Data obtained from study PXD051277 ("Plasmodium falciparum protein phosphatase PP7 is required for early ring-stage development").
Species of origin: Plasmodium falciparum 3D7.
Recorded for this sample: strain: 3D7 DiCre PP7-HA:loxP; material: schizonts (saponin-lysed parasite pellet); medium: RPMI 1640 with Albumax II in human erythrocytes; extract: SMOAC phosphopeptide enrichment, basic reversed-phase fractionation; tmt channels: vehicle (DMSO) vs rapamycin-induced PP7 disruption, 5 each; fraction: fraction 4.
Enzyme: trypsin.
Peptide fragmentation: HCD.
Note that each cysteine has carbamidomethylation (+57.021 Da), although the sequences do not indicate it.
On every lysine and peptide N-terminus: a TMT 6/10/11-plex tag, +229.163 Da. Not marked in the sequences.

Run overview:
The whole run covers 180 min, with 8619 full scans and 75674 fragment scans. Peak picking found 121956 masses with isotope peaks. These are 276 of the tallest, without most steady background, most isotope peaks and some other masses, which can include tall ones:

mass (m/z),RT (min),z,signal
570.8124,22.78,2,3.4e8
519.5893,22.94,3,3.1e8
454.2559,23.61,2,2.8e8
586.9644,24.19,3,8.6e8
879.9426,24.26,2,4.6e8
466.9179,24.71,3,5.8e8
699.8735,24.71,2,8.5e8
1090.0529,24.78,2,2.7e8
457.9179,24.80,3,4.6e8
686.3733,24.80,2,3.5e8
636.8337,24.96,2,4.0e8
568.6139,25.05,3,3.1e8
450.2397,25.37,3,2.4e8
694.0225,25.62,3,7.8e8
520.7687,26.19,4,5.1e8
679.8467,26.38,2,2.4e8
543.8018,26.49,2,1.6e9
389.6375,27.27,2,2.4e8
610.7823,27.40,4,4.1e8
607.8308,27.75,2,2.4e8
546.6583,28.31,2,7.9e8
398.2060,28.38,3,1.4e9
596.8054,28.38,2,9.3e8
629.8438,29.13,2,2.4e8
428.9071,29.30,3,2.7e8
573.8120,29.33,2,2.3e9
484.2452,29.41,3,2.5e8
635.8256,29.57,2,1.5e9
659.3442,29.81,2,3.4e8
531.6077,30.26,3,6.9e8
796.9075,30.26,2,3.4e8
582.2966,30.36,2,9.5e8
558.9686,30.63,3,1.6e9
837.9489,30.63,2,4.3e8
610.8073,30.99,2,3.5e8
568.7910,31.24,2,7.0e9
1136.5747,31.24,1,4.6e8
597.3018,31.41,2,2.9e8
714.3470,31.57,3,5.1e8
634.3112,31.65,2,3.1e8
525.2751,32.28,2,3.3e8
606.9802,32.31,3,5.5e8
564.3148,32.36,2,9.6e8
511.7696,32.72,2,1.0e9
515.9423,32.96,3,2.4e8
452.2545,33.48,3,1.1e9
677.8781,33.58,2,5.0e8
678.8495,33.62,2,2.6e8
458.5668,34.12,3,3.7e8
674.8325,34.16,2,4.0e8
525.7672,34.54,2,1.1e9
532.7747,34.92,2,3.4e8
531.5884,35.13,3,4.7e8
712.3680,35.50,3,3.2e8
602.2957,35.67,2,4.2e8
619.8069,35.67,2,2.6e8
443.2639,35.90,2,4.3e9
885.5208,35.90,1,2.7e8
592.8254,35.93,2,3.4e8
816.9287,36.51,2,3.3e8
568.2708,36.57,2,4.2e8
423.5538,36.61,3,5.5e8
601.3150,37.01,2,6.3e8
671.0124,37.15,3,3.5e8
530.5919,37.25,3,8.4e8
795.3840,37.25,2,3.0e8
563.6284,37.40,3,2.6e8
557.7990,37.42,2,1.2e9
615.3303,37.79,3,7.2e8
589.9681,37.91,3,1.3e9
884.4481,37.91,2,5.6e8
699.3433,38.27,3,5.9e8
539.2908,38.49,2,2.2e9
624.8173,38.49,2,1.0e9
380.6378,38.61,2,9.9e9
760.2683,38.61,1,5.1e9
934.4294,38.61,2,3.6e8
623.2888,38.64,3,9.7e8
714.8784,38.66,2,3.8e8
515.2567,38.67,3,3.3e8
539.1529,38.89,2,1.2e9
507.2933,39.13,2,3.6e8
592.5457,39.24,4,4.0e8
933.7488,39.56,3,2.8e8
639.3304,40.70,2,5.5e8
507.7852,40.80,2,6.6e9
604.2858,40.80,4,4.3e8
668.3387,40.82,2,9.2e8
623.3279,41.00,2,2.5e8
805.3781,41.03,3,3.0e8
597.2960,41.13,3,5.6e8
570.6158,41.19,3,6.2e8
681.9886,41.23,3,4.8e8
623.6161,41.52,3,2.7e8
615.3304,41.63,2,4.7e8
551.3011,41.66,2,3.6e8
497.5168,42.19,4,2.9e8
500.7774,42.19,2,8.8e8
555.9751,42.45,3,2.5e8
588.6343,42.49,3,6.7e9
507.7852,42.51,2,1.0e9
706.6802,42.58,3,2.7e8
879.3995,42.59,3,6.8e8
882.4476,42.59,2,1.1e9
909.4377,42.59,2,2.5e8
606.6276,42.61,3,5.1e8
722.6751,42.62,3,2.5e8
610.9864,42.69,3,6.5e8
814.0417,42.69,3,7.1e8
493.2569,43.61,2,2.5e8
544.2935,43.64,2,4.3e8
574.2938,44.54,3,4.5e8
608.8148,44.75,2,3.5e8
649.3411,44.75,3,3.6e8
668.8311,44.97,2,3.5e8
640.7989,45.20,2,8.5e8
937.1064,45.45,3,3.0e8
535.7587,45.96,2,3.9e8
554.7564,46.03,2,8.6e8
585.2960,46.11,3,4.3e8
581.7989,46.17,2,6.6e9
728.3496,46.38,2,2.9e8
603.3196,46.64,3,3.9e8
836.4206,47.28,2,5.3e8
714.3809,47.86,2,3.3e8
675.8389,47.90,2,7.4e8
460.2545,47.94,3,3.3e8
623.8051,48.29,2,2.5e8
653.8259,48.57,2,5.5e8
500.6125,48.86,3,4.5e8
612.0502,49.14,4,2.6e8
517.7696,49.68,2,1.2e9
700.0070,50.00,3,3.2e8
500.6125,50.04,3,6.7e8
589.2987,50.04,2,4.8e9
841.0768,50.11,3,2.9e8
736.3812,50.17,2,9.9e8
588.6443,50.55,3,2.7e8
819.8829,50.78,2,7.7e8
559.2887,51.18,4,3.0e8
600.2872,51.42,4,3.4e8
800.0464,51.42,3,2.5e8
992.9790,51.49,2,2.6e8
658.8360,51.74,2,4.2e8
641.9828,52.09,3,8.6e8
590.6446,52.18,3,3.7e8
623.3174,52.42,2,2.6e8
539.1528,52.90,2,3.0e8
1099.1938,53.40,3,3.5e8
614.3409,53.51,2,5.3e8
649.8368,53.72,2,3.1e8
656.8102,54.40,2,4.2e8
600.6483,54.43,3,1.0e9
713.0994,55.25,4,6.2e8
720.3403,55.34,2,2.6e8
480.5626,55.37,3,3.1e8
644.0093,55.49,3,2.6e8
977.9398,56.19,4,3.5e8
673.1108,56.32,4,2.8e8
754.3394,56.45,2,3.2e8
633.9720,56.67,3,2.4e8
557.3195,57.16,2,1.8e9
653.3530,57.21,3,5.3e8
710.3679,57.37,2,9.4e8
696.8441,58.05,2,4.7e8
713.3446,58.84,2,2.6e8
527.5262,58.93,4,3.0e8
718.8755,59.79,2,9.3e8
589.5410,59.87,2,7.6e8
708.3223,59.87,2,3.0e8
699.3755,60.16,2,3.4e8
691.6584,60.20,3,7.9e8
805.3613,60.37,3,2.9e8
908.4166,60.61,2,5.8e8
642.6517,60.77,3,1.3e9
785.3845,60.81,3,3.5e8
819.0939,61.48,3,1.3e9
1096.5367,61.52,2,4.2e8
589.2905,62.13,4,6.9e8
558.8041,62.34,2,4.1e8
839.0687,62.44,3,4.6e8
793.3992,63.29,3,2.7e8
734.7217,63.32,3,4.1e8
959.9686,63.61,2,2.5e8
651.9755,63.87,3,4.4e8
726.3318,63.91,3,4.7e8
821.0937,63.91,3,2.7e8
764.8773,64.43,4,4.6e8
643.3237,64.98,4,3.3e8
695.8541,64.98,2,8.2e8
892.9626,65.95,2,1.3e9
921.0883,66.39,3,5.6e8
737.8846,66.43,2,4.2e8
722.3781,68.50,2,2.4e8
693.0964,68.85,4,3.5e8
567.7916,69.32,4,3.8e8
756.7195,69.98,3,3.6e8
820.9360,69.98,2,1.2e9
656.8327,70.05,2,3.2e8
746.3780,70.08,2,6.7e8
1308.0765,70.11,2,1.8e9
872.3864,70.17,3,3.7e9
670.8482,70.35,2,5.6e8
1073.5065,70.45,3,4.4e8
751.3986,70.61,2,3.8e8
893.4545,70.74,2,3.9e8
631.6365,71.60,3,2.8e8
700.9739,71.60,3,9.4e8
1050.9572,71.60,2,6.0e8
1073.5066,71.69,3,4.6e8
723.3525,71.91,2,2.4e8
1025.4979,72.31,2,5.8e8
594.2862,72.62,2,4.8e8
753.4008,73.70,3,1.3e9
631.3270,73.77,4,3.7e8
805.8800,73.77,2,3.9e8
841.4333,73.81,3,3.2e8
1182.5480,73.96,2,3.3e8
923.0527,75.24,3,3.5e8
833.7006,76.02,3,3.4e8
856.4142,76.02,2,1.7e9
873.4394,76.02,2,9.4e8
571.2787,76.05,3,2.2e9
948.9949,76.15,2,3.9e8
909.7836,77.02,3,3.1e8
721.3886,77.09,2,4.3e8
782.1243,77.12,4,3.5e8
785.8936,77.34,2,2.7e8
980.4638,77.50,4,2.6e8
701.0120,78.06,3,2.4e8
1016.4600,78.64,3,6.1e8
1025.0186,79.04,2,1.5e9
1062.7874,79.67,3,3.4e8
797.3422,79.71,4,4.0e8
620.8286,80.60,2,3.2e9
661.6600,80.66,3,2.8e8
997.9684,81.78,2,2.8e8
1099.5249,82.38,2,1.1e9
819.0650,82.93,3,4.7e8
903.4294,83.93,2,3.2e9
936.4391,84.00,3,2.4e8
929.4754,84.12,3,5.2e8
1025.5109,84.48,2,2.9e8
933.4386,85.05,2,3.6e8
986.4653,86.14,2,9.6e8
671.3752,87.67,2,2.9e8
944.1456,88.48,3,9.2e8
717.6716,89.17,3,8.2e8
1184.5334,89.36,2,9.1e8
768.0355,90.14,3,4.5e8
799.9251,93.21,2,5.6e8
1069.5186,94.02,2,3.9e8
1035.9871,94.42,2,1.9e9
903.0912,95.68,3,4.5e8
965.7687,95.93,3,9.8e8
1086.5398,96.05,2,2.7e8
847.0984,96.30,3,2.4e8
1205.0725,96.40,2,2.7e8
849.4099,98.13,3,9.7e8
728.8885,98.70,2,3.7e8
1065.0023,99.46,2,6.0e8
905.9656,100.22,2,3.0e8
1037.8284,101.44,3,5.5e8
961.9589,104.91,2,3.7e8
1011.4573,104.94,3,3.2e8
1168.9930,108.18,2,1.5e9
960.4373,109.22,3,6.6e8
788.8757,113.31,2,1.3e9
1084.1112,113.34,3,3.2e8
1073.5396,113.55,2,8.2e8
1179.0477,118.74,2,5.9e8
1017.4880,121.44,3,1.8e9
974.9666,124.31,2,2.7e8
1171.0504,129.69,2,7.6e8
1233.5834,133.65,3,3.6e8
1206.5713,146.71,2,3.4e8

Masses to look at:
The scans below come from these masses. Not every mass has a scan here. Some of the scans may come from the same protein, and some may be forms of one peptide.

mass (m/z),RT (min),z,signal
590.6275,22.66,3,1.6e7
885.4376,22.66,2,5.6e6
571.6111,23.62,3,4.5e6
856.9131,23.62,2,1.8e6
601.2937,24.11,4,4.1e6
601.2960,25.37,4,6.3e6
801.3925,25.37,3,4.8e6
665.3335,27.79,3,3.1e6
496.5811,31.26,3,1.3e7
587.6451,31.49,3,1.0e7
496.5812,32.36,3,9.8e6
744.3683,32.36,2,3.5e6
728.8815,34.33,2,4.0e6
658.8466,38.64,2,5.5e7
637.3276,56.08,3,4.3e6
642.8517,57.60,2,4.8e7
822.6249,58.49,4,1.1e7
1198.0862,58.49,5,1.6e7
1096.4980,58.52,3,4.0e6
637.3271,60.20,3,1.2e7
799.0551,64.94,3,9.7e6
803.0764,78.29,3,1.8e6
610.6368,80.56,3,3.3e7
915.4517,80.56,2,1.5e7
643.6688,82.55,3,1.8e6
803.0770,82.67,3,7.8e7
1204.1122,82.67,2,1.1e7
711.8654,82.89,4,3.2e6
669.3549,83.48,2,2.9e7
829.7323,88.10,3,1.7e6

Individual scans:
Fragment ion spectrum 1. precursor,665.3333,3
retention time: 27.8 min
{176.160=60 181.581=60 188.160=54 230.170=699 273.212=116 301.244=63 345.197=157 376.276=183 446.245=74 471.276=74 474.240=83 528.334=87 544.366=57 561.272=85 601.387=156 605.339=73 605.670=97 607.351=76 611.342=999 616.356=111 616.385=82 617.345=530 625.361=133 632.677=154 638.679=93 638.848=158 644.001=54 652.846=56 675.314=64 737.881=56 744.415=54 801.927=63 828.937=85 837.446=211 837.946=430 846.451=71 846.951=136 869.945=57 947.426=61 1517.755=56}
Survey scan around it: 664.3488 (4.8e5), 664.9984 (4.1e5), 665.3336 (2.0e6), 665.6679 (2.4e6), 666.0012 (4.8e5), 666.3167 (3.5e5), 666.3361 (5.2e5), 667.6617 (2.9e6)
Top candidate: DESNTGNKM[Oxidation]S[Phospho]K
Reliability: 99%
Fragment ions: 230.170 is tag ion, 345.197 is b1, 376.276 is y1, 446.245 is a2, 474.240 is b2, 561.272 is b3, 632.677 is p-H3PO4^3+, 644.001 is p-CH4SO^3+, 652.846 is b8^2+, 675.314 is b4, 947.426 is b7

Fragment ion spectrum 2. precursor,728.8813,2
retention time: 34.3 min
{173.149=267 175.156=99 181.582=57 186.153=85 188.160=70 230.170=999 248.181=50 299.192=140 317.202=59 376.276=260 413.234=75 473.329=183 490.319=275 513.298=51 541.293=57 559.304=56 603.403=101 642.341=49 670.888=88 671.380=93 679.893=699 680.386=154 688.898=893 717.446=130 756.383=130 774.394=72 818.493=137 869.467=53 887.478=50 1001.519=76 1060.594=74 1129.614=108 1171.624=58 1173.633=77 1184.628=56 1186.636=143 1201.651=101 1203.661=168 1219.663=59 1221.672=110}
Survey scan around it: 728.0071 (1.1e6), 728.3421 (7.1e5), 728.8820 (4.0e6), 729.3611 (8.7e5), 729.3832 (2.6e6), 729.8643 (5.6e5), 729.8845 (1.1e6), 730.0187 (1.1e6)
Top candidate: S[Phospho]NQTNINK
Reliability: 98%
Fragment ions: 230.170 is tag ion, 376.276 is y1, 413.234 is b2-H3PO4, 490.319 is y2, 541.293 is b3-H3PO4, 603.403 is y3, 642.341 is b4-H3PO4, 679.893 is p-H3PO4^2+, 717.446 is y4, 756.383 is b5-H3PO4, 818.493 is y5, 869.467 is b6-H3PO4, 1060.594 is y7

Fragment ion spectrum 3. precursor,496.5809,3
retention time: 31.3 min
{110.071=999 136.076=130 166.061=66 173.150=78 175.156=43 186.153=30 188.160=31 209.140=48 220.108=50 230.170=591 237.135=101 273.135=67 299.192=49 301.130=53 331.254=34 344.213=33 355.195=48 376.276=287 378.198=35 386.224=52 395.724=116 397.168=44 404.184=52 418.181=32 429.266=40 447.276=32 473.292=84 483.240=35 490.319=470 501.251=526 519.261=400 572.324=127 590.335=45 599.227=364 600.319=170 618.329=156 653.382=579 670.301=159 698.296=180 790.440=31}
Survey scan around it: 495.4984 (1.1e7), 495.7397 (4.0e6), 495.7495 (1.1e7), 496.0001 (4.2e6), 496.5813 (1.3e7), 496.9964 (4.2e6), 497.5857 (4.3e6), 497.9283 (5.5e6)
Top candidate: S[Phospho]SDVHYNK
Reliability: 95%
Fragment ions: 110.071 is H immonium, 136.076 is Y immonium, 209.140 is int VH-CO, 230.170 is tag ion, 237.135 is int VH, 273.135 is int HY-CO, 301.130 is int HY, 376.276 is y1, 386.224 is b2-H3PO4, 395.724 is y4^2+, 397.168 is b1, 418.181 is b5^2+, 473.292 is y2-NH3, 490.319 is y2, 501.251 is b3-H3PO4, 599.227 is b3, 600.319 is b4-H3PO4, 653.382 is y3, 670.301 is a4, 698.296 is b4, 790.440 is y4

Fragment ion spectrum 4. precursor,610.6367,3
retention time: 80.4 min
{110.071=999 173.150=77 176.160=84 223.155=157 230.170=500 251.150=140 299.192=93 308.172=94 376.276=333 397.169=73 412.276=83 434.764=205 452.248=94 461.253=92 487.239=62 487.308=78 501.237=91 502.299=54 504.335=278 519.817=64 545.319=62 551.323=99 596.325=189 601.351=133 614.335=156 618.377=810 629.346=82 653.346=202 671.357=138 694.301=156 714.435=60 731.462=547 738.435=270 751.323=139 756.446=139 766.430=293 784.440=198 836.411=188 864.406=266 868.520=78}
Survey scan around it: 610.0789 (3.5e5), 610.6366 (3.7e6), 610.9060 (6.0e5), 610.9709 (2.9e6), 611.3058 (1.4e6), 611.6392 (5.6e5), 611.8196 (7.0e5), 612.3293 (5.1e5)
Top candidate: S[Phospho]LS[Phospho]N[Deamidated]GIHLNQK
Reliability: 90%
Fragment ions: 110.071 is H immonium, 223.155 is int IH-CO, 230.170 is tag ion, 251.150 is int IH, 308.172 is int GIH, 376.276 is y1, 397.169 is b1, 412.276 is b2-H3PO4, 434.764 is y5^2+, 487.308 is y2-NH3, 501.237 is b7-H3PO4^2+, 504.335 is y2, 519.817 is y7^2+, 601.351 is y3-NH3, 618.377 is y3, 694.301 is b4-H3PO4, 714.435 is y4-NH3, 731.462 is y4, 751.323 is b5-H3PO4, 864.406 is b6-H3PO4, 868.520 is y5

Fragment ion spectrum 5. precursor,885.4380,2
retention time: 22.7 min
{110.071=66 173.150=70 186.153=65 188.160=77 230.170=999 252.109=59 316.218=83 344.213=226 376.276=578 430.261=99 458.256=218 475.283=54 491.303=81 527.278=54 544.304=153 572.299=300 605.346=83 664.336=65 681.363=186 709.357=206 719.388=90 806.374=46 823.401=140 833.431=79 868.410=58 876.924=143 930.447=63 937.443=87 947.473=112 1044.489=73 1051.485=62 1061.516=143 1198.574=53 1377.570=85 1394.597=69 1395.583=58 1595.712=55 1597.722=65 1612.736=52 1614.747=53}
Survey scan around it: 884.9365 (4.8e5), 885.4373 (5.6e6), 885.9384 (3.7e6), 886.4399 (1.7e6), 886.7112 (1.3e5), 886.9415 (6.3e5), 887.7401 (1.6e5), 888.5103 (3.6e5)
Top candidate: NNNHNNNNNDK
Reliability: 99%
Fragment ions: 110.071 is H immonium, 230.170 is tag ion, 252.109 is int NH, 316.218 is a1, 344.213 is b1, 376.276 is y1, 430.261 is a2, 458.256 is b2, 491.303 is y2, 544.304 is a3, 572.299 is b3, 605.346 is y3, 681.363 is a4, 709.357 is b4, 719.388 is y4, 806.374 is b5-NH3, 823.401 is b5, 833.431 is y5, 876.924 is p-NH3^2+, 930.447 is y6-NH3, 937.443 is b6, 947.473 is y6, 1044.489 is y7-NH3, 1051.485 is b7, 1061.516 is y7, 1198.574 is y8, 1377.570 is b10-NH3, 1394.597 is b10

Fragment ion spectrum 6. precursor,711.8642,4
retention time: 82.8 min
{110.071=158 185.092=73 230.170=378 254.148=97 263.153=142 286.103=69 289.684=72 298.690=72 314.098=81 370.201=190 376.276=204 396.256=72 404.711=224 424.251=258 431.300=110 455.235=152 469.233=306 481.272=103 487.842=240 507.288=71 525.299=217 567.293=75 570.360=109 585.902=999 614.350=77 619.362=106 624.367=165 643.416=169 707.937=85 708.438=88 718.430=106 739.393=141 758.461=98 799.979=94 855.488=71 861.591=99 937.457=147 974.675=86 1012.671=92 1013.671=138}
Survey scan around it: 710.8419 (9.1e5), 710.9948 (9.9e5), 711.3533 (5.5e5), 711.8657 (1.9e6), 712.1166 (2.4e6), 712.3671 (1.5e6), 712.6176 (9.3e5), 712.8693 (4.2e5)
Top candidate: GHTVDS[Phospho]ELT[Phospho]TEDPVIQKK
Reliability: 85%
Not ruled out: GHTVDS[Phospho]ELTT[Phospho]EDPVIQKK [10%]
Fragment ions (top candidate): 110.071 is H immonium, 230.170 is tag ion, 254.148 is b3-H2O^2+, 263.153 is b3^2+, 370.201 is b5^2+, 376.276 is y1, 396.256 is a2, 404.711 is b6-H3PO4^2+, 424.251 is b2, 431.300 is y3^2+, 469.233 is b7-H3PO4^2+, 487.842 is y4^2+, 507.288 is b3-H2O, 525.299 is b3, 585.902 is y6^2+, 624.367 is b4, 643.416 is y7^2+, 707.937 is y8^2+, 708.438 is y8^2+ isotope, 739.393 is b5, 758.461 is y9^2+, 799.979 is y10-H3PO4^2+, 861.591 is y3, 937.457 is b7-H3PO4, 974.675 is y4

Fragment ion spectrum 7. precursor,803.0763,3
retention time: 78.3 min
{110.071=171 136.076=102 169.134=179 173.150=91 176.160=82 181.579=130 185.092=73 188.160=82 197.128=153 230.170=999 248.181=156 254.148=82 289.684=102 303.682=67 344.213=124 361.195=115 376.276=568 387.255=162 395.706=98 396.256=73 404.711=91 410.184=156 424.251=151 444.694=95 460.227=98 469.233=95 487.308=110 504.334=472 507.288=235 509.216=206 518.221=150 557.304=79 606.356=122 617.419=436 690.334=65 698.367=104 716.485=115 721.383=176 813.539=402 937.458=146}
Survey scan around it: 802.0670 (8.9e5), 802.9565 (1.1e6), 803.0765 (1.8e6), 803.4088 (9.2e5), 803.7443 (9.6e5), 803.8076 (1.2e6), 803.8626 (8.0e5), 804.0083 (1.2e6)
Top candidate: GHT[Phospho]VDSELTTEDPVIQK
Reliability: 99%
Fragment ions: 110.071 is H immonium, 169.134 is int PV-CO, 197.128 is int PV, 230.170 is tag ion, 254.148 is b3-H3PO4^2+, 303.682 is b4-H3PO4^2+, 361.195 is b5-H3PO4^2+, 376.276 is y1, 396.256 is a2, 404.711 is b6-H3PO4^2+, 410.184 is b5^2+, 424.251 is b2, 444.694 is b6-H2O^2+, 469.233 is b7-H3PO4^2+, 487.308 is y2-NH3, 504.334 is y2, 507.288 is b3-H3PO4, 509.216 is b7-H2O^2+, 518.221 is b7^2+, 606.356 is b4-H3PO4, 617.419 is y3, 716.485 is y4, 721.383 is b5-H3PO4, 813.539 is y5, 937.458 is b7-H3PO4

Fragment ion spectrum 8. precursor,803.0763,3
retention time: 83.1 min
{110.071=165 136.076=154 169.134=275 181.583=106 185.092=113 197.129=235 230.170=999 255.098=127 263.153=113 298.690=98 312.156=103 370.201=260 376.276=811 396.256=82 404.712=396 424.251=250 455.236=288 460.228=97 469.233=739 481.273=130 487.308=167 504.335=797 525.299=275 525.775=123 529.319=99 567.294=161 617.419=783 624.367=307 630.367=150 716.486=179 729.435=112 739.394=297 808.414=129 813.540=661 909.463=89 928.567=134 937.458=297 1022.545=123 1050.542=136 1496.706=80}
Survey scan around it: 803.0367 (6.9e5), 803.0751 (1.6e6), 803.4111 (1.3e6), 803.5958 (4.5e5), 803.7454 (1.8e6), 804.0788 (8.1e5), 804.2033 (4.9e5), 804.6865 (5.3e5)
The same precursor as scan 7, but 5 min later. A modification may sit on another residue here, which would move the fragments between the two sites. Shared peaks include scan 7's b2, y1, y2, y3, y4 and y5.
Top candidate: GHTVDS[Phospho]ELTTEDPVIQK
Reliability: 99%
Fragment ions: 110.071 is H immonium, 169.134 is int PV-CO, 197.129 is int PV, 230.170 is tag ion, 263.153 is b3^2+, 312.156 is int DPV, 370.201 is b5^2+, 376.276 is y1, 396.256 is a2, 404.712 is b6-H3PO4^2+, 424.251 is b2, 469.233 is b7-H3PO4^2+, 487.308 is y2-NH3, 504.335 is y2, 525.299 is b3, 525.775 is b8-H3PO4^2+, 617.419 is y3, 624.367 is b4, 716.486 is y4, 739.394 is b5, 808.414 is b6-H3PO4, 813.540 is y5, 928.567 is y6, 937.458 is b7-H3PO4, 1050.542 is b8-H3PO4, 1496.706 is b12-H3PO4

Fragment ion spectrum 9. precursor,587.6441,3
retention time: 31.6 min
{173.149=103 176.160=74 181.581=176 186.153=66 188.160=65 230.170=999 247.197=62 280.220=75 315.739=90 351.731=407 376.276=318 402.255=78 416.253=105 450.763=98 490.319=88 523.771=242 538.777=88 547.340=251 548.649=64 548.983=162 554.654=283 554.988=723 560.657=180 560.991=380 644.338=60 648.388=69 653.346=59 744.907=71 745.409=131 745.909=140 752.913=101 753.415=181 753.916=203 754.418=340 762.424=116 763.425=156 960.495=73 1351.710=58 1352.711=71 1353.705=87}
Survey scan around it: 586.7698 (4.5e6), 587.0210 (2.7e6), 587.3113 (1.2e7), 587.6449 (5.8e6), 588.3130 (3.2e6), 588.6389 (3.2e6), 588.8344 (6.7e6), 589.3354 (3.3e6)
Top candidate: KDES[Phospho]NTGNK at M+1
Reliability: 98%
Fragment ions: 230.170 is tag ion, 351.731 is b2^2+, 376.276 is y1, 416.253 is b3^2+, 450.763 is b4-H3PO4^2+, 490.319 is y2, 547.340 is y3, 554.654 is p-H3PO4^3+, 554.988 is p-H3PO4^3+ isotope, 648.388 is y4, 745.409 is y5-NH3, 762.424 is y5, 763.425 is y5 isotope, 960.495 is y7-H3PO4

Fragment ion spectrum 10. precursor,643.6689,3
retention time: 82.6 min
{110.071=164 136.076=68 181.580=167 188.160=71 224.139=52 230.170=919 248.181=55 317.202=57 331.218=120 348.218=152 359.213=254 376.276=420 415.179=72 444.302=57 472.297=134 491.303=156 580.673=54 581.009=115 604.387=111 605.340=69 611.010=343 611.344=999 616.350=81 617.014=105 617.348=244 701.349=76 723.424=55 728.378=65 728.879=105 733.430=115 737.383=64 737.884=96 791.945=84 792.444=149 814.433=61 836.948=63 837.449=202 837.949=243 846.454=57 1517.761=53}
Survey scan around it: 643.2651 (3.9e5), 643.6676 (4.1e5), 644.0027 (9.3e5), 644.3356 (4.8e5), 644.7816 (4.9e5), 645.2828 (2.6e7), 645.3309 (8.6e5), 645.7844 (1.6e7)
Top candidate: EICS[Phospho]IQREIDK
Reliability: 99%
Fragment ions: 230.170 is tag ion, 331.218 is a1, 359.213 is b1, 376.276 is y1, 444.302 is a2, 472.297 is b2, 491.303 is y2, 604.387 is y3, 611.010 is p-H3PO4^3+, 701.349 is b4-H3PO4, 728.378 is b10-H3PO4^2+, 728.879 is b10-H3PO4^2+ isotope, 733.430 is y4, 814.433 is b5-H3PO4

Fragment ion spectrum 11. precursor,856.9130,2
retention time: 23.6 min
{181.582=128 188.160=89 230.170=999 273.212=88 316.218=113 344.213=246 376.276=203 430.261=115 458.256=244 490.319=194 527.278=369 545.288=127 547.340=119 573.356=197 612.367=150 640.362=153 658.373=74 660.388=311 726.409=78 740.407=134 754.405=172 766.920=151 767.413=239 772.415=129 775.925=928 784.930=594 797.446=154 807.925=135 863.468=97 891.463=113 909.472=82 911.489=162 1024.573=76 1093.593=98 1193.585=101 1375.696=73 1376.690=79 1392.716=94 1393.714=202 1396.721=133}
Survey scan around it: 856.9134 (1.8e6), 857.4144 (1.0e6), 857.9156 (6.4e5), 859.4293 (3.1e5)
Top candidate: NNSINHS[Phospho]M[Oxidation]NK
Reliability: 99%
Fragment ions: 230.170 is tag ion, 316.218 is a1, 344.213 is b1, 376.276 is y1, 430.261 is a2, 458.256 is b2, 490.319 is y2, 527.278 is b3-H2O, 545.288 is b3, 573.356 is y3-CH4SO, 640.362 is b4-H2O, 658.373 is b4, 754.405 is b5-H2O, 772.415 is b5, 807.925 is p-H3PO4^2+, 891.463 is b6-H2O, 909.472 is b6

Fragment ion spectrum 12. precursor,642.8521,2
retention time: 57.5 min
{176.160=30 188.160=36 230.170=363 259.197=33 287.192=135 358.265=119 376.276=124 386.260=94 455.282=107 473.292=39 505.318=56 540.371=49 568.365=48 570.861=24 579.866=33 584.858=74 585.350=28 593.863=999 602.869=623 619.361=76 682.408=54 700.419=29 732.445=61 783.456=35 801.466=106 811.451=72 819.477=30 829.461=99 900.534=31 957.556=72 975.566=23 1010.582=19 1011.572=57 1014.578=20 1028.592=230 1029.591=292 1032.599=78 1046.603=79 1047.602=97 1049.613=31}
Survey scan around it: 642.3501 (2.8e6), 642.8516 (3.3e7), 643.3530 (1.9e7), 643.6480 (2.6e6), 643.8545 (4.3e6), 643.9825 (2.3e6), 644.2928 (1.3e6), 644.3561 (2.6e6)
Top candidate: GVS[Phospho]LNEK
Reliability: 99%
Fragment ions: 230.170 is tag ion, 259.197 is a1, 287.192 is b1, 358.265 is a2, 376.276 is y1, 386.260 is b2, 455.282 is b3-H3PO4, 505.318 is y2, 568.365 is b4-H3PO4, 593.863 is p-H3PO4^2+, 619.361 is y3, 682.408 is b5-H3PO4, 732.445 is y4, 801.466 is y5-H3PO4, 811.451 is b6-H3PO4, 900.534 is y6-H3PO4

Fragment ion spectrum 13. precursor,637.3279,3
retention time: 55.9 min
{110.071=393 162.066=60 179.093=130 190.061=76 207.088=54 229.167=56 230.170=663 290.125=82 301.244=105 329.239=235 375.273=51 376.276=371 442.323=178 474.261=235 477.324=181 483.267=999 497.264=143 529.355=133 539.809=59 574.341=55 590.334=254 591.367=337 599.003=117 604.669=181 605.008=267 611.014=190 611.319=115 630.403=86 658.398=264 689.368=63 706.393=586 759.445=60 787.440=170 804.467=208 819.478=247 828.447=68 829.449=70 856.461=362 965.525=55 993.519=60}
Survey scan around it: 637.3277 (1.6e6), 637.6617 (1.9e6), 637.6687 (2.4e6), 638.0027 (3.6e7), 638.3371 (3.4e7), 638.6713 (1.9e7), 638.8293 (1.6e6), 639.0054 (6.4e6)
Top candidate: VISEES[Phospho]HLDNTK
Reliability: 99%
Fragment ions: 110.071 is H immonium, 230.170 is tag ion, 301.244 is a1, 329.239 is b1, 376.276 is y1, 442.323 is b2, 477.324 is y2, 497.264 is b7-H3PO4^2+, 529.355 is b3, 574.341 is y3-NH3, 591.367 is y3, 604.669 is p-H3PO4^3+, 605.008 is p-H3PO4^3+ isotope, 611.319 is b9-H3PO4^2+, 630.403 is a4, 658.398 is b4, 689.368 is y4-NH3, 706.393 is y4, 759.445 is a5, 787.440 is b5, 819.478 is y5, 856.461 is b6-H3PO4, 993.519 is b7-H3PO4

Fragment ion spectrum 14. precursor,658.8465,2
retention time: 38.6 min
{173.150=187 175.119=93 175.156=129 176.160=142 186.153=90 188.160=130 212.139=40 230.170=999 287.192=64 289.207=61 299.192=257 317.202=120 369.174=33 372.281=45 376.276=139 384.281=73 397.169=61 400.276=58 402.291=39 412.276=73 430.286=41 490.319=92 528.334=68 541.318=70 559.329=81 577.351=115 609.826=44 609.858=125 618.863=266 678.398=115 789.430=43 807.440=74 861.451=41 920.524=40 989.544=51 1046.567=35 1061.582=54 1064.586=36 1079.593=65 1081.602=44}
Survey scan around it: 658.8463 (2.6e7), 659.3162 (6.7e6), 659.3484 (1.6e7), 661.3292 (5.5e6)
Top candidate: S[Phospho]IETSNK
Reliability: 99%
Fragment ions: 230.170 is tag ion, 369.174 is a1, 376.276 is y1, 397.169 is b1, 412.276 is b2-H3PO4, 490.319 is y2, 541.318 is b3-H3PO4, 577.351 is y3, 609.858 is p-H3PO4^2+, 678.398 is y4, 789.430 is y5-H2O, 807.440 is y5, 920.524 is y6

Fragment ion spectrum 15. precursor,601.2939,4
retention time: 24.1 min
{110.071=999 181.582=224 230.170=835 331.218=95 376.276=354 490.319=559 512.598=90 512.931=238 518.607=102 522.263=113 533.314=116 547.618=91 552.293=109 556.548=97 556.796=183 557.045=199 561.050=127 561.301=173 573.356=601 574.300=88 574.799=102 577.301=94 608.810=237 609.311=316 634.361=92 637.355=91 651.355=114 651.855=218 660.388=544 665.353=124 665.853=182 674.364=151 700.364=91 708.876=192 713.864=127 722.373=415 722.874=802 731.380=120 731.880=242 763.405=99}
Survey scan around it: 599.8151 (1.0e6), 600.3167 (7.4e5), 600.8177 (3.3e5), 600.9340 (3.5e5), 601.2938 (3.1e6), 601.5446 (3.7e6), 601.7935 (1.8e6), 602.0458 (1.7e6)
Top candidate: TTTTERNNS[Phospho]INHSM[Oxidation]NK
Reliability: 95%
Fragment ions: 110.071 is H immonium, 230.170 is tag ion, 331.218 is b1, 376.276 is y1, 490.319 is y2, 533.314 is b3, 573.356 is y3-CH4SO, 574.300 is b8^2+, 574.799 is b8^2+ isotope, 608.810 is b9-H3PO4^2+, 609.311 is b9-H3PO4^2+ isotope, 634.361 is b4, 637.355 is y3, 660.388 is y4-CH4SO, 665.353 is b10-H3PO4^2+, 665.853 is b10-H3PO4^2+ isotope, 722.373 is b11-H3PO4^2+, 763.405 is b5

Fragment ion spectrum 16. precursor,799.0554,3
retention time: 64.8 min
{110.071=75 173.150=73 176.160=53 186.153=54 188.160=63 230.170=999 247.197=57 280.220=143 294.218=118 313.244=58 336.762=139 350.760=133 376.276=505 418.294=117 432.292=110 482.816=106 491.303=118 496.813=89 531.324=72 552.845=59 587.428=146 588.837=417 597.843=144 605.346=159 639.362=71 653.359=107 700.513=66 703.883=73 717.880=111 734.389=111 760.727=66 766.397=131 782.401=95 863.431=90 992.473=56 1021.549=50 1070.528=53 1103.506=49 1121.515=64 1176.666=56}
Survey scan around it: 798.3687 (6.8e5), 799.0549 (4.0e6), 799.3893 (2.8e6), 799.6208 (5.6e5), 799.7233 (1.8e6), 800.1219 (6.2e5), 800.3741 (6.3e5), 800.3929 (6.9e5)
Top candidate: KLYES[Phospho]DEEEENDK
Reliability: 99%
Fragment ions: 230.170 is tag ion, 294.218 is b1^2+, 350.760 is b2^2+, 376.276 is y1, 432.292 is b3^2+, 491.303 is y2, 496.813 is b4^2+, 531.324 is b5-H3PO4^2+, 587.428 is b1, 588.837 is b6-H3PO4^2+, 605.346 is y3, 653.359 is b7-H3PO4^2+, 700.513 is b2, 717.880 is b8-H3PO4^2+, 734.389 is y4, 766.397 is p-H3PO4^3+, 782.401 is b9-H3PO4^2+, 863.431 is y5, 992.473 is y6, 1103.506 is y7-H2O, 1121.515 is y7, 1176.666 is b6-H3PO4

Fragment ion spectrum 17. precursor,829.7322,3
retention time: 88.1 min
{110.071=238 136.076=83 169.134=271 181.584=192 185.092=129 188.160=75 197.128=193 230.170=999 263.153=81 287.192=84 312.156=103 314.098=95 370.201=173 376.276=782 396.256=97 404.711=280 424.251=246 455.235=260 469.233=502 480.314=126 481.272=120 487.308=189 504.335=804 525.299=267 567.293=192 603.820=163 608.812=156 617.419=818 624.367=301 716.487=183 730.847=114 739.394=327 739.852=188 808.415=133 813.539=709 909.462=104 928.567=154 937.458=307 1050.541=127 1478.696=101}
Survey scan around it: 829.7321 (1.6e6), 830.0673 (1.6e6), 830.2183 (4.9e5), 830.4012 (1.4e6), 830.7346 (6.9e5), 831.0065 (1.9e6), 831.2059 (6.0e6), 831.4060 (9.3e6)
Compared with scan 7, this peptide measures about 79.97 Da heavier. The peaks in common include that scan's b2, y1, y2, y3, y4 and y5.
Top candidate: GHTVDS[Phospho]ELT[Phospho]TEDPVIQK
Reliability: 50%
Not ruled out: GHTVDS[Phospho]ELTT[Phospho]EDPVIQK [45%]
Fragment ions (top candidate): 110.071 is H immonium, 169.134 is int PV-CO, 197.128 is int PV, 230.170 is tag ion, 263.153 is b3^2+, 287.192 is b1, 312.156 is int DPV, 370.201 is b5^2+, 376.276 is y1, 396.256 is a2, 404.711 is b6-H3PO4^2+, 424.251 is b2, 469.233 is b7-H3PO4^2+, 487.308 is y2-NH3, 504.335 is y2, 525.299 is b3, 617.419 is y3, 624.367 is b4, 716.487 is y4, 739.394 is b5, 808.415 is b6-H3PO4, 813.539 is y5, 928.567 is y6, 937.458 is b7-H3PO4, 1050.541 is b8-H3PO4

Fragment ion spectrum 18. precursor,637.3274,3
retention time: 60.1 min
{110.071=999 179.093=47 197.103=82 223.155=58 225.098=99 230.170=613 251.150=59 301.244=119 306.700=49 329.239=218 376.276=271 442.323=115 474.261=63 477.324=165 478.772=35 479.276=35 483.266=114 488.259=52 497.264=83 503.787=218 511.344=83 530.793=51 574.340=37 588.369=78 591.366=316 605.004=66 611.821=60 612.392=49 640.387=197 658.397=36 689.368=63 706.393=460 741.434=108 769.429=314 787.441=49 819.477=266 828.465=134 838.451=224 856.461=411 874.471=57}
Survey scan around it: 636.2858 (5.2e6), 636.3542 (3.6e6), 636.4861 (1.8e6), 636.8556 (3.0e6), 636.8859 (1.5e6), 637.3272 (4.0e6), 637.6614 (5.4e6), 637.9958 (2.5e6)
The same precursor as scan 13, but 4 min later. A modification may sit on another residue here, which would move the fragments between the two sites. Shared peaks include scan 13's b1, b2, y1, y2, y3, y4 and y5.
Top candidate: VIS[Phospho]EESHLDNTK
Reliability: 75%
Not ruled out: VISEES[Phospho]HLDNTK [25%]
Fragment ions (top candidate): 110.071 is H immonium, 197.103 is int SH-CO, 223.155 is int HL-CO, 225.098 is int SH, 230.170 is tag ion, 251.150 is int HL, 301.244 is a1, 329.239 is b1, 376.276 is y1, 442.323 is b2, 477.324 is y2, 478.772 is y6^2+, 479.276 is y6^2+ isotope, 497.264 is b7-H3PO4^2+, 511.344 is b3-H3PO4, 574.340 is y3-NH3, 591.366 is y3, 640.387 is b4-H3PO4, 689.368 is y4-NH3, 706.393 is y4, 769.429 is b5-H3PO4, 819.477 is y5, 856.461 is b6-H3PO4

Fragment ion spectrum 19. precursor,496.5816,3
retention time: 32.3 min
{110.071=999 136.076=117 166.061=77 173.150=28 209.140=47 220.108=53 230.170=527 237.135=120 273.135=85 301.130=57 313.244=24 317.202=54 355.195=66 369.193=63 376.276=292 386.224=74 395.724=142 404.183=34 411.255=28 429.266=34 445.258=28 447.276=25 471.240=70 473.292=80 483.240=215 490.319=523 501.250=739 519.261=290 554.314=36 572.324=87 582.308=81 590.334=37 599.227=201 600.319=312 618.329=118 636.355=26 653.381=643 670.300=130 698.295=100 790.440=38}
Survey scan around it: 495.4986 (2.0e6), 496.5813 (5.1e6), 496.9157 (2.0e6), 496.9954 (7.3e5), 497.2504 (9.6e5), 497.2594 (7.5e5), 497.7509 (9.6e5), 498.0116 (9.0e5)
The same precursor as scan 3. A modification may sit on another residue here, which would move the fragments between the two sites. Shared peaks include that scan's b3, b4, y1, y2, y3, y4 and y4^2+.
Top candidate: SS[Phospho]DVHYNK
Reliability: 95%
Fragment ions: 110.071 is H immonium, 136.076 is Y immonium, 209.140 is int VH-CO, 230.170 is tag ion, 237.135 is int VH, 273.135 is int HY-CO, 301.130 is int HY, 317.202 is b1, 369.193 is b5-H3PO4^2+, 376.276 is y1, 386.224 is b2-H3PO4, 395.724 is y4^2+, 445.258 is y5^2+, 473.292 is y2-NH3, 490.319 is y2, 501.250 is b3-H3PO4, 599.227 is b3, 600.319 is b4-H3PO4, 636.355 is y3-NH3, 653.381 is y3, 670.300 is a4, 698.295 is b4, 790.440 is y4

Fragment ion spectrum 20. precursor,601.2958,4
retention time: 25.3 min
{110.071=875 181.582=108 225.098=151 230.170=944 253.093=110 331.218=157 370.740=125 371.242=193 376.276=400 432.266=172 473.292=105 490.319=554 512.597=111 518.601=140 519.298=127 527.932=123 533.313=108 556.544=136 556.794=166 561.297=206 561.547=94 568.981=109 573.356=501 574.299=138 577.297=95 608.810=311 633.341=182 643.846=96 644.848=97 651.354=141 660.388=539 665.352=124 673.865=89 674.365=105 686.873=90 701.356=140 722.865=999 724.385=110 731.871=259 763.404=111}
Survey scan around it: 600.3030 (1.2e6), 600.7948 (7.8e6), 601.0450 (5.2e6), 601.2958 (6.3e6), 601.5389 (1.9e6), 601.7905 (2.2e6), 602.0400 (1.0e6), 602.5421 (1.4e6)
The same precursor as scan 15. Recurring here: that scan's b1, b3, b5, b8^2+, y1 and y2.
Top candidate: TTTTERNNS[Phospho]INHSM[Oxidation]NK
Reliability: 98%
Fragment ions: 110.071 is H immonium, 230.170 is tag ion, 331.218 is b1, 376.276 is y1, 432.266 is b2, 473.292 is y2-NH3, 490.319 is y2, 533.313 is b3, 573.356 is y3-CH4SO, 574.299 is b8^2+, 608.810 is b9-H3PO4^2+, 660.388 is y4-CH4SO, 665.352 is b10-H3PO4^2+, 724.385 is y4, 763.404 is b5

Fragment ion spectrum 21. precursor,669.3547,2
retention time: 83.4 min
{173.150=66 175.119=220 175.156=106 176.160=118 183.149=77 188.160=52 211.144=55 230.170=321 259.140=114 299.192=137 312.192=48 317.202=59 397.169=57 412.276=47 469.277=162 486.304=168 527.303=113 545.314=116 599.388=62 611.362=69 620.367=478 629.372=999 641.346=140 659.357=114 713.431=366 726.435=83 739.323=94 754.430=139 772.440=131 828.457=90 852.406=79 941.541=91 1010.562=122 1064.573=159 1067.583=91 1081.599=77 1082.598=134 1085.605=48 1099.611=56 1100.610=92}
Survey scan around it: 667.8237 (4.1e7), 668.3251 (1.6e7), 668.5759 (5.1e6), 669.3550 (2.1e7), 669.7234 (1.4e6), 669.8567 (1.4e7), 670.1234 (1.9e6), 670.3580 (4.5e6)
Top candidate: S[Phospho]IDNLPITR
Reliability: 99%
Fragment ions: 175.119 is y1, 183.149 is int LP-CO, 211.144 is int LP, 230.170 is tag ion, 259.140 is y2-NH3, 312.192 is int PIT, 397.169 is b1, 412.276 is b2-H3PO4, 469.277 is y4-NH3, 486.304 is y4, 527.303 is b3-H3PO4, 599.388 is y5, 620.367 is p-H3PO4^2+, 641.346 is b4-H3PO4, 713.431 is y6, 739.323 is b4, 754.430 is b5-H3PO4, 828.457 is y7, 852.406 is b5, 941.541 is y8

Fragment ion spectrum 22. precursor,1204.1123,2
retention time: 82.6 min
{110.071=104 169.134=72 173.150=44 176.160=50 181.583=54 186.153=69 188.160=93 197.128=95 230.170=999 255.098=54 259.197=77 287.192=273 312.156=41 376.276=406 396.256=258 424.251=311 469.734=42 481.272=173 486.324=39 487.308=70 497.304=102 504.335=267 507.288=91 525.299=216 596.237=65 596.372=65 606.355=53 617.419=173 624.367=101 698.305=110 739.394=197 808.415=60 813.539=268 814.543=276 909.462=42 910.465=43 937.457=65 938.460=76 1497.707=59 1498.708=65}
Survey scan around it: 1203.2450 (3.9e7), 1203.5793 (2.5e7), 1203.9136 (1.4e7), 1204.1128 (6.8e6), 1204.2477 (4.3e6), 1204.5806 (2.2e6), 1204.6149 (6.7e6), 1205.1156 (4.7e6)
The same neutral mass as scan 7, in a different charge state, but 4 min later. A modification may sit on another residue here, which would move the fragments between the two sites. Recurring here: that scan's b2, y1, y2, y3 and y5.
Top candidate: GHTVDS[Phospho]ELTTEDPVIQK
Reliability: 70%
Not ruled out: GHTVDSELT[Phospho]TEDPVIQK [15%]; GHTVDSELTT[Phospho]EDPVIQK [15%]
Fragment ions (top candidate): 110.071 is H immonium, 169.134 is int PV-CO, 197.128 is int PV, 230.170 is tag ion, 259.197 is a1, 287.192 is b1, 312.156 is int DPV, 376.276 is y1, 396.256 is a2, 424.251 is b2, 486.324 is y2-H2O, 487.308 is y2-NH3, 497.304 is a3, 504.335 is y2, 507.288 is b3-H2O, 525.299 is b3, 596.372 is a4, 606.355 is b4-H2O, 617.419 is y3, 624.367 is b4, 739.394 is b5, 808.415 is b6-H3PO4, 813.539 is y5, 814.543 is y5 isotope, 937.457 is b7-H3PO4, 938.460 is b7-H3PO4 isotope

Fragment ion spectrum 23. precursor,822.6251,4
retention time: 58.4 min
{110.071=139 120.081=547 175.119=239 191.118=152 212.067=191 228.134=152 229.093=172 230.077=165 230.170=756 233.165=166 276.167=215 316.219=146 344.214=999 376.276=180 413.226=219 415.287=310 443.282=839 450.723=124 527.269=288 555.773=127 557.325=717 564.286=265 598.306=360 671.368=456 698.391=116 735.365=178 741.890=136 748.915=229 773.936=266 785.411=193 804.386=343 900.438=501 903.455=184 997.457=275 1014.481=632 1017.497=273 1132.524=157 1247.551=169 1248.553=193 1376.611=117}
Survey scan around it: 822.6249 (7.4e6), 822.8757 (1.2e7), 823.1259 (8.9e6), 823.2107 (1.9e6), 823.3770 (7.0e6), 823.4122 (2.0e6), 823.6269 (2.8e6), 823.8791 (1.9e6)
Top candidate: NVNNNDNLAFLNNQQDDNVS[Phospho]HANHTR
Reliability: 99%
Fragment ions: 110.071 is H immonium, 120.081 is F immonium, 175.119 is y1, 228.134 is int NL, 229.093 is int NN, 230.077 is int ND, 230.170 is tag ion, 276.167 is y2, 316.219 is a1, 344.214 is b1, 413.226 is y3, 415.287 is a2, 443.282 is b2, 527.269 is y4, 557.325 is b3, 598.306 is y5, 671.368 is b4, 735.365 is y6, 785.411 is b5, 804.386 is y7-H3PO4, 900.438 is b6, 903.455 is y8-H3PO4, 997.457 is b7-NH3, 1014.481 is b7, 1017.497 is y9-H3PO4, 1132.524 is y10-H3PO4, 1247.551 is y11-H3PO4, 1248.553 is y11-H3PO4 isotope

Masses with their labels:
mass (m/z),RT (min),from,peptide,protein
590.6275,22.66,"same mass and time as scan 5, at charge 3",NNNHNNNNNDK,Uncharacterized protein (Q8I259)
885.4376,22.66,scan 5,NNNHNNNNNDK,Uncharacterized protein (Q8I259)
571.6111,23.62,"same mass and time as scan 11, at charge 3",NNSINHS[Phospho]M[Oxidation]NK,Uncharacterized protein (Q8I259)
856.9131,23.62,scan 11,NNSINHS[Phospho]M[Oxidation]NK,Uncharacterized protein (Q8I259)
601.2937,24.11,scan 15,TTTTERNNS[Phospho]INHSM[Oxidation]NK,Uncharacterized protein (Q8I259)
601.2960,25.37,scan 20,TTTTERNNS[Phospho]INHSM[Oxidation]NK,Uncharacterized protein (Q8I259)
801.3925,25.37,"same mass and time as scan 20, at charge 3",TTTTERNNS[Phospho]INHSM[Oxidation]NK,Uncharacterized protein (Q8I259)
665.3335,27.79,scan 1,DESNTGNKM[Oxidation]S[Phospho]K,Uncharacterized protein (Q8I259)
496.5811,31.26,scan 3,S[Phospho]SDVHYNK,PF3D7_1225600
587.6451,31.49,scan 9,KDES[Phospho]NTGNK at M+1,Uncharacterized protein (Q8I259)
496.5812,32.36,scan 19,SS[Phospho]DVHYNK,PF3D7_1225600
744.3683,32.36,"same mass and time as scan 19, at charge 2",SS[Phospho]DVHYNK,PF3D7_1225600
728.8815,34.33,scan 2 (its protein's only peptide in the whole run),S[Phospho]NQTNINK,"DIX domain-containing protein, putative (Q8ILP0) (rests on one peptide)"
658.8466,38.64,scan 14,S[Phospho]IETSNK,PF3D7_1225600
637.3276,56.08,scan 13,VISEES[Phospho]HLDNTK,PF3D7_1225600
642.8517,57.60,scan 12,GVS[Phospho]LNEK,Uncharacterized protein (Q8I259)
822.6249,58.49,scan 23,NVNNNDNLAFLNNQQDDNVS[Phospho]HANHTR,Uncharacterized protein (Q8I259)
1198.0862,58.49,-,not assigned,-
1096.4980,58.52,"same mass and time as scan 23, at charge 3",NVNNNDNLAFLNNQQDDNVS[Phospho]HANHTR,Uncharacterized protein (Q8I259)
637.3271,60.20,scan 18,VIS[Phospho]EESHLDNTK (site uncertain),PF3D7_1225600
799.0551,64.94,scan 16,KLYES[Phospho]DEEEENDK,PF3D7_1225600
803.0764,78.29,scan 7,GHT[Phospho]VDSELTTEDPVIQK,Uncharacterized protein (Q8I259)
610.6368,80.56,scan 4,S[Phospho]LS[Phospho]N[Deamidated]GIHLNQK,Uncharacterized protein (Q8I259)
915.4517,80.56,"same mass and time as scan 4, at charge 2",S[Phospho]LS[Phospho]N[Deamidated]GIHLNQK,Uncharacterized protein (Q8I259)
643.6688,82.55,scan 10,EICS[Phospho]IQREIDK,PF3D7_1225600
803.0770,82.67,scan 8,GHTVDS[Phospho]ELTTEDPVIQK,Uncharacterized protein (Q8I259)
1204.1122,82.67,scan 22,GHTVDS[Phospho]ELTTEDPVIQK (site uncertain),Uncharacterized protein (Q8I259)
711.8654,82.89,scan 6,GHTVDS[Phospho]ELT[Phospho]TEDPVIQKK (site uncertain),Uncharacterized protein (Q8I259)
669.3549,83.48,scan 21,S[Phospho]IDNLPITR,PF3D7_1225600
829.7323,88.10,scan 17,GHTVDS[Phospho]ELT[Phospho]TEDPVIQK (site uncertain),Uncharacterized protein (Q8I259)

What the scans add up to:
- Scans 1, 4, 5, 6, 7, 8, 9, 11, 12, 15, 17, 20, 22 and 23: 10 peptides of Uncharacterized protein (PF3D7_0108300, Q8I259). These scans cover residues 1212-1229, 1400-1425, 1653-1668, 1722-1732, 1948-1959, 2017-2023 and 2108-2118 of its 2221 residues.
- Scans 3, 10, 13, 14, 16, 18, 19 and 21: 6 peptides of Uncharacterized protein PF3D7_1225600 (PF3D7_1225600, Q8I5G1). These scans cover residues 74-80, 95-107, 264-271, 280-291, 581-589 and 595-605 of its 781 residues.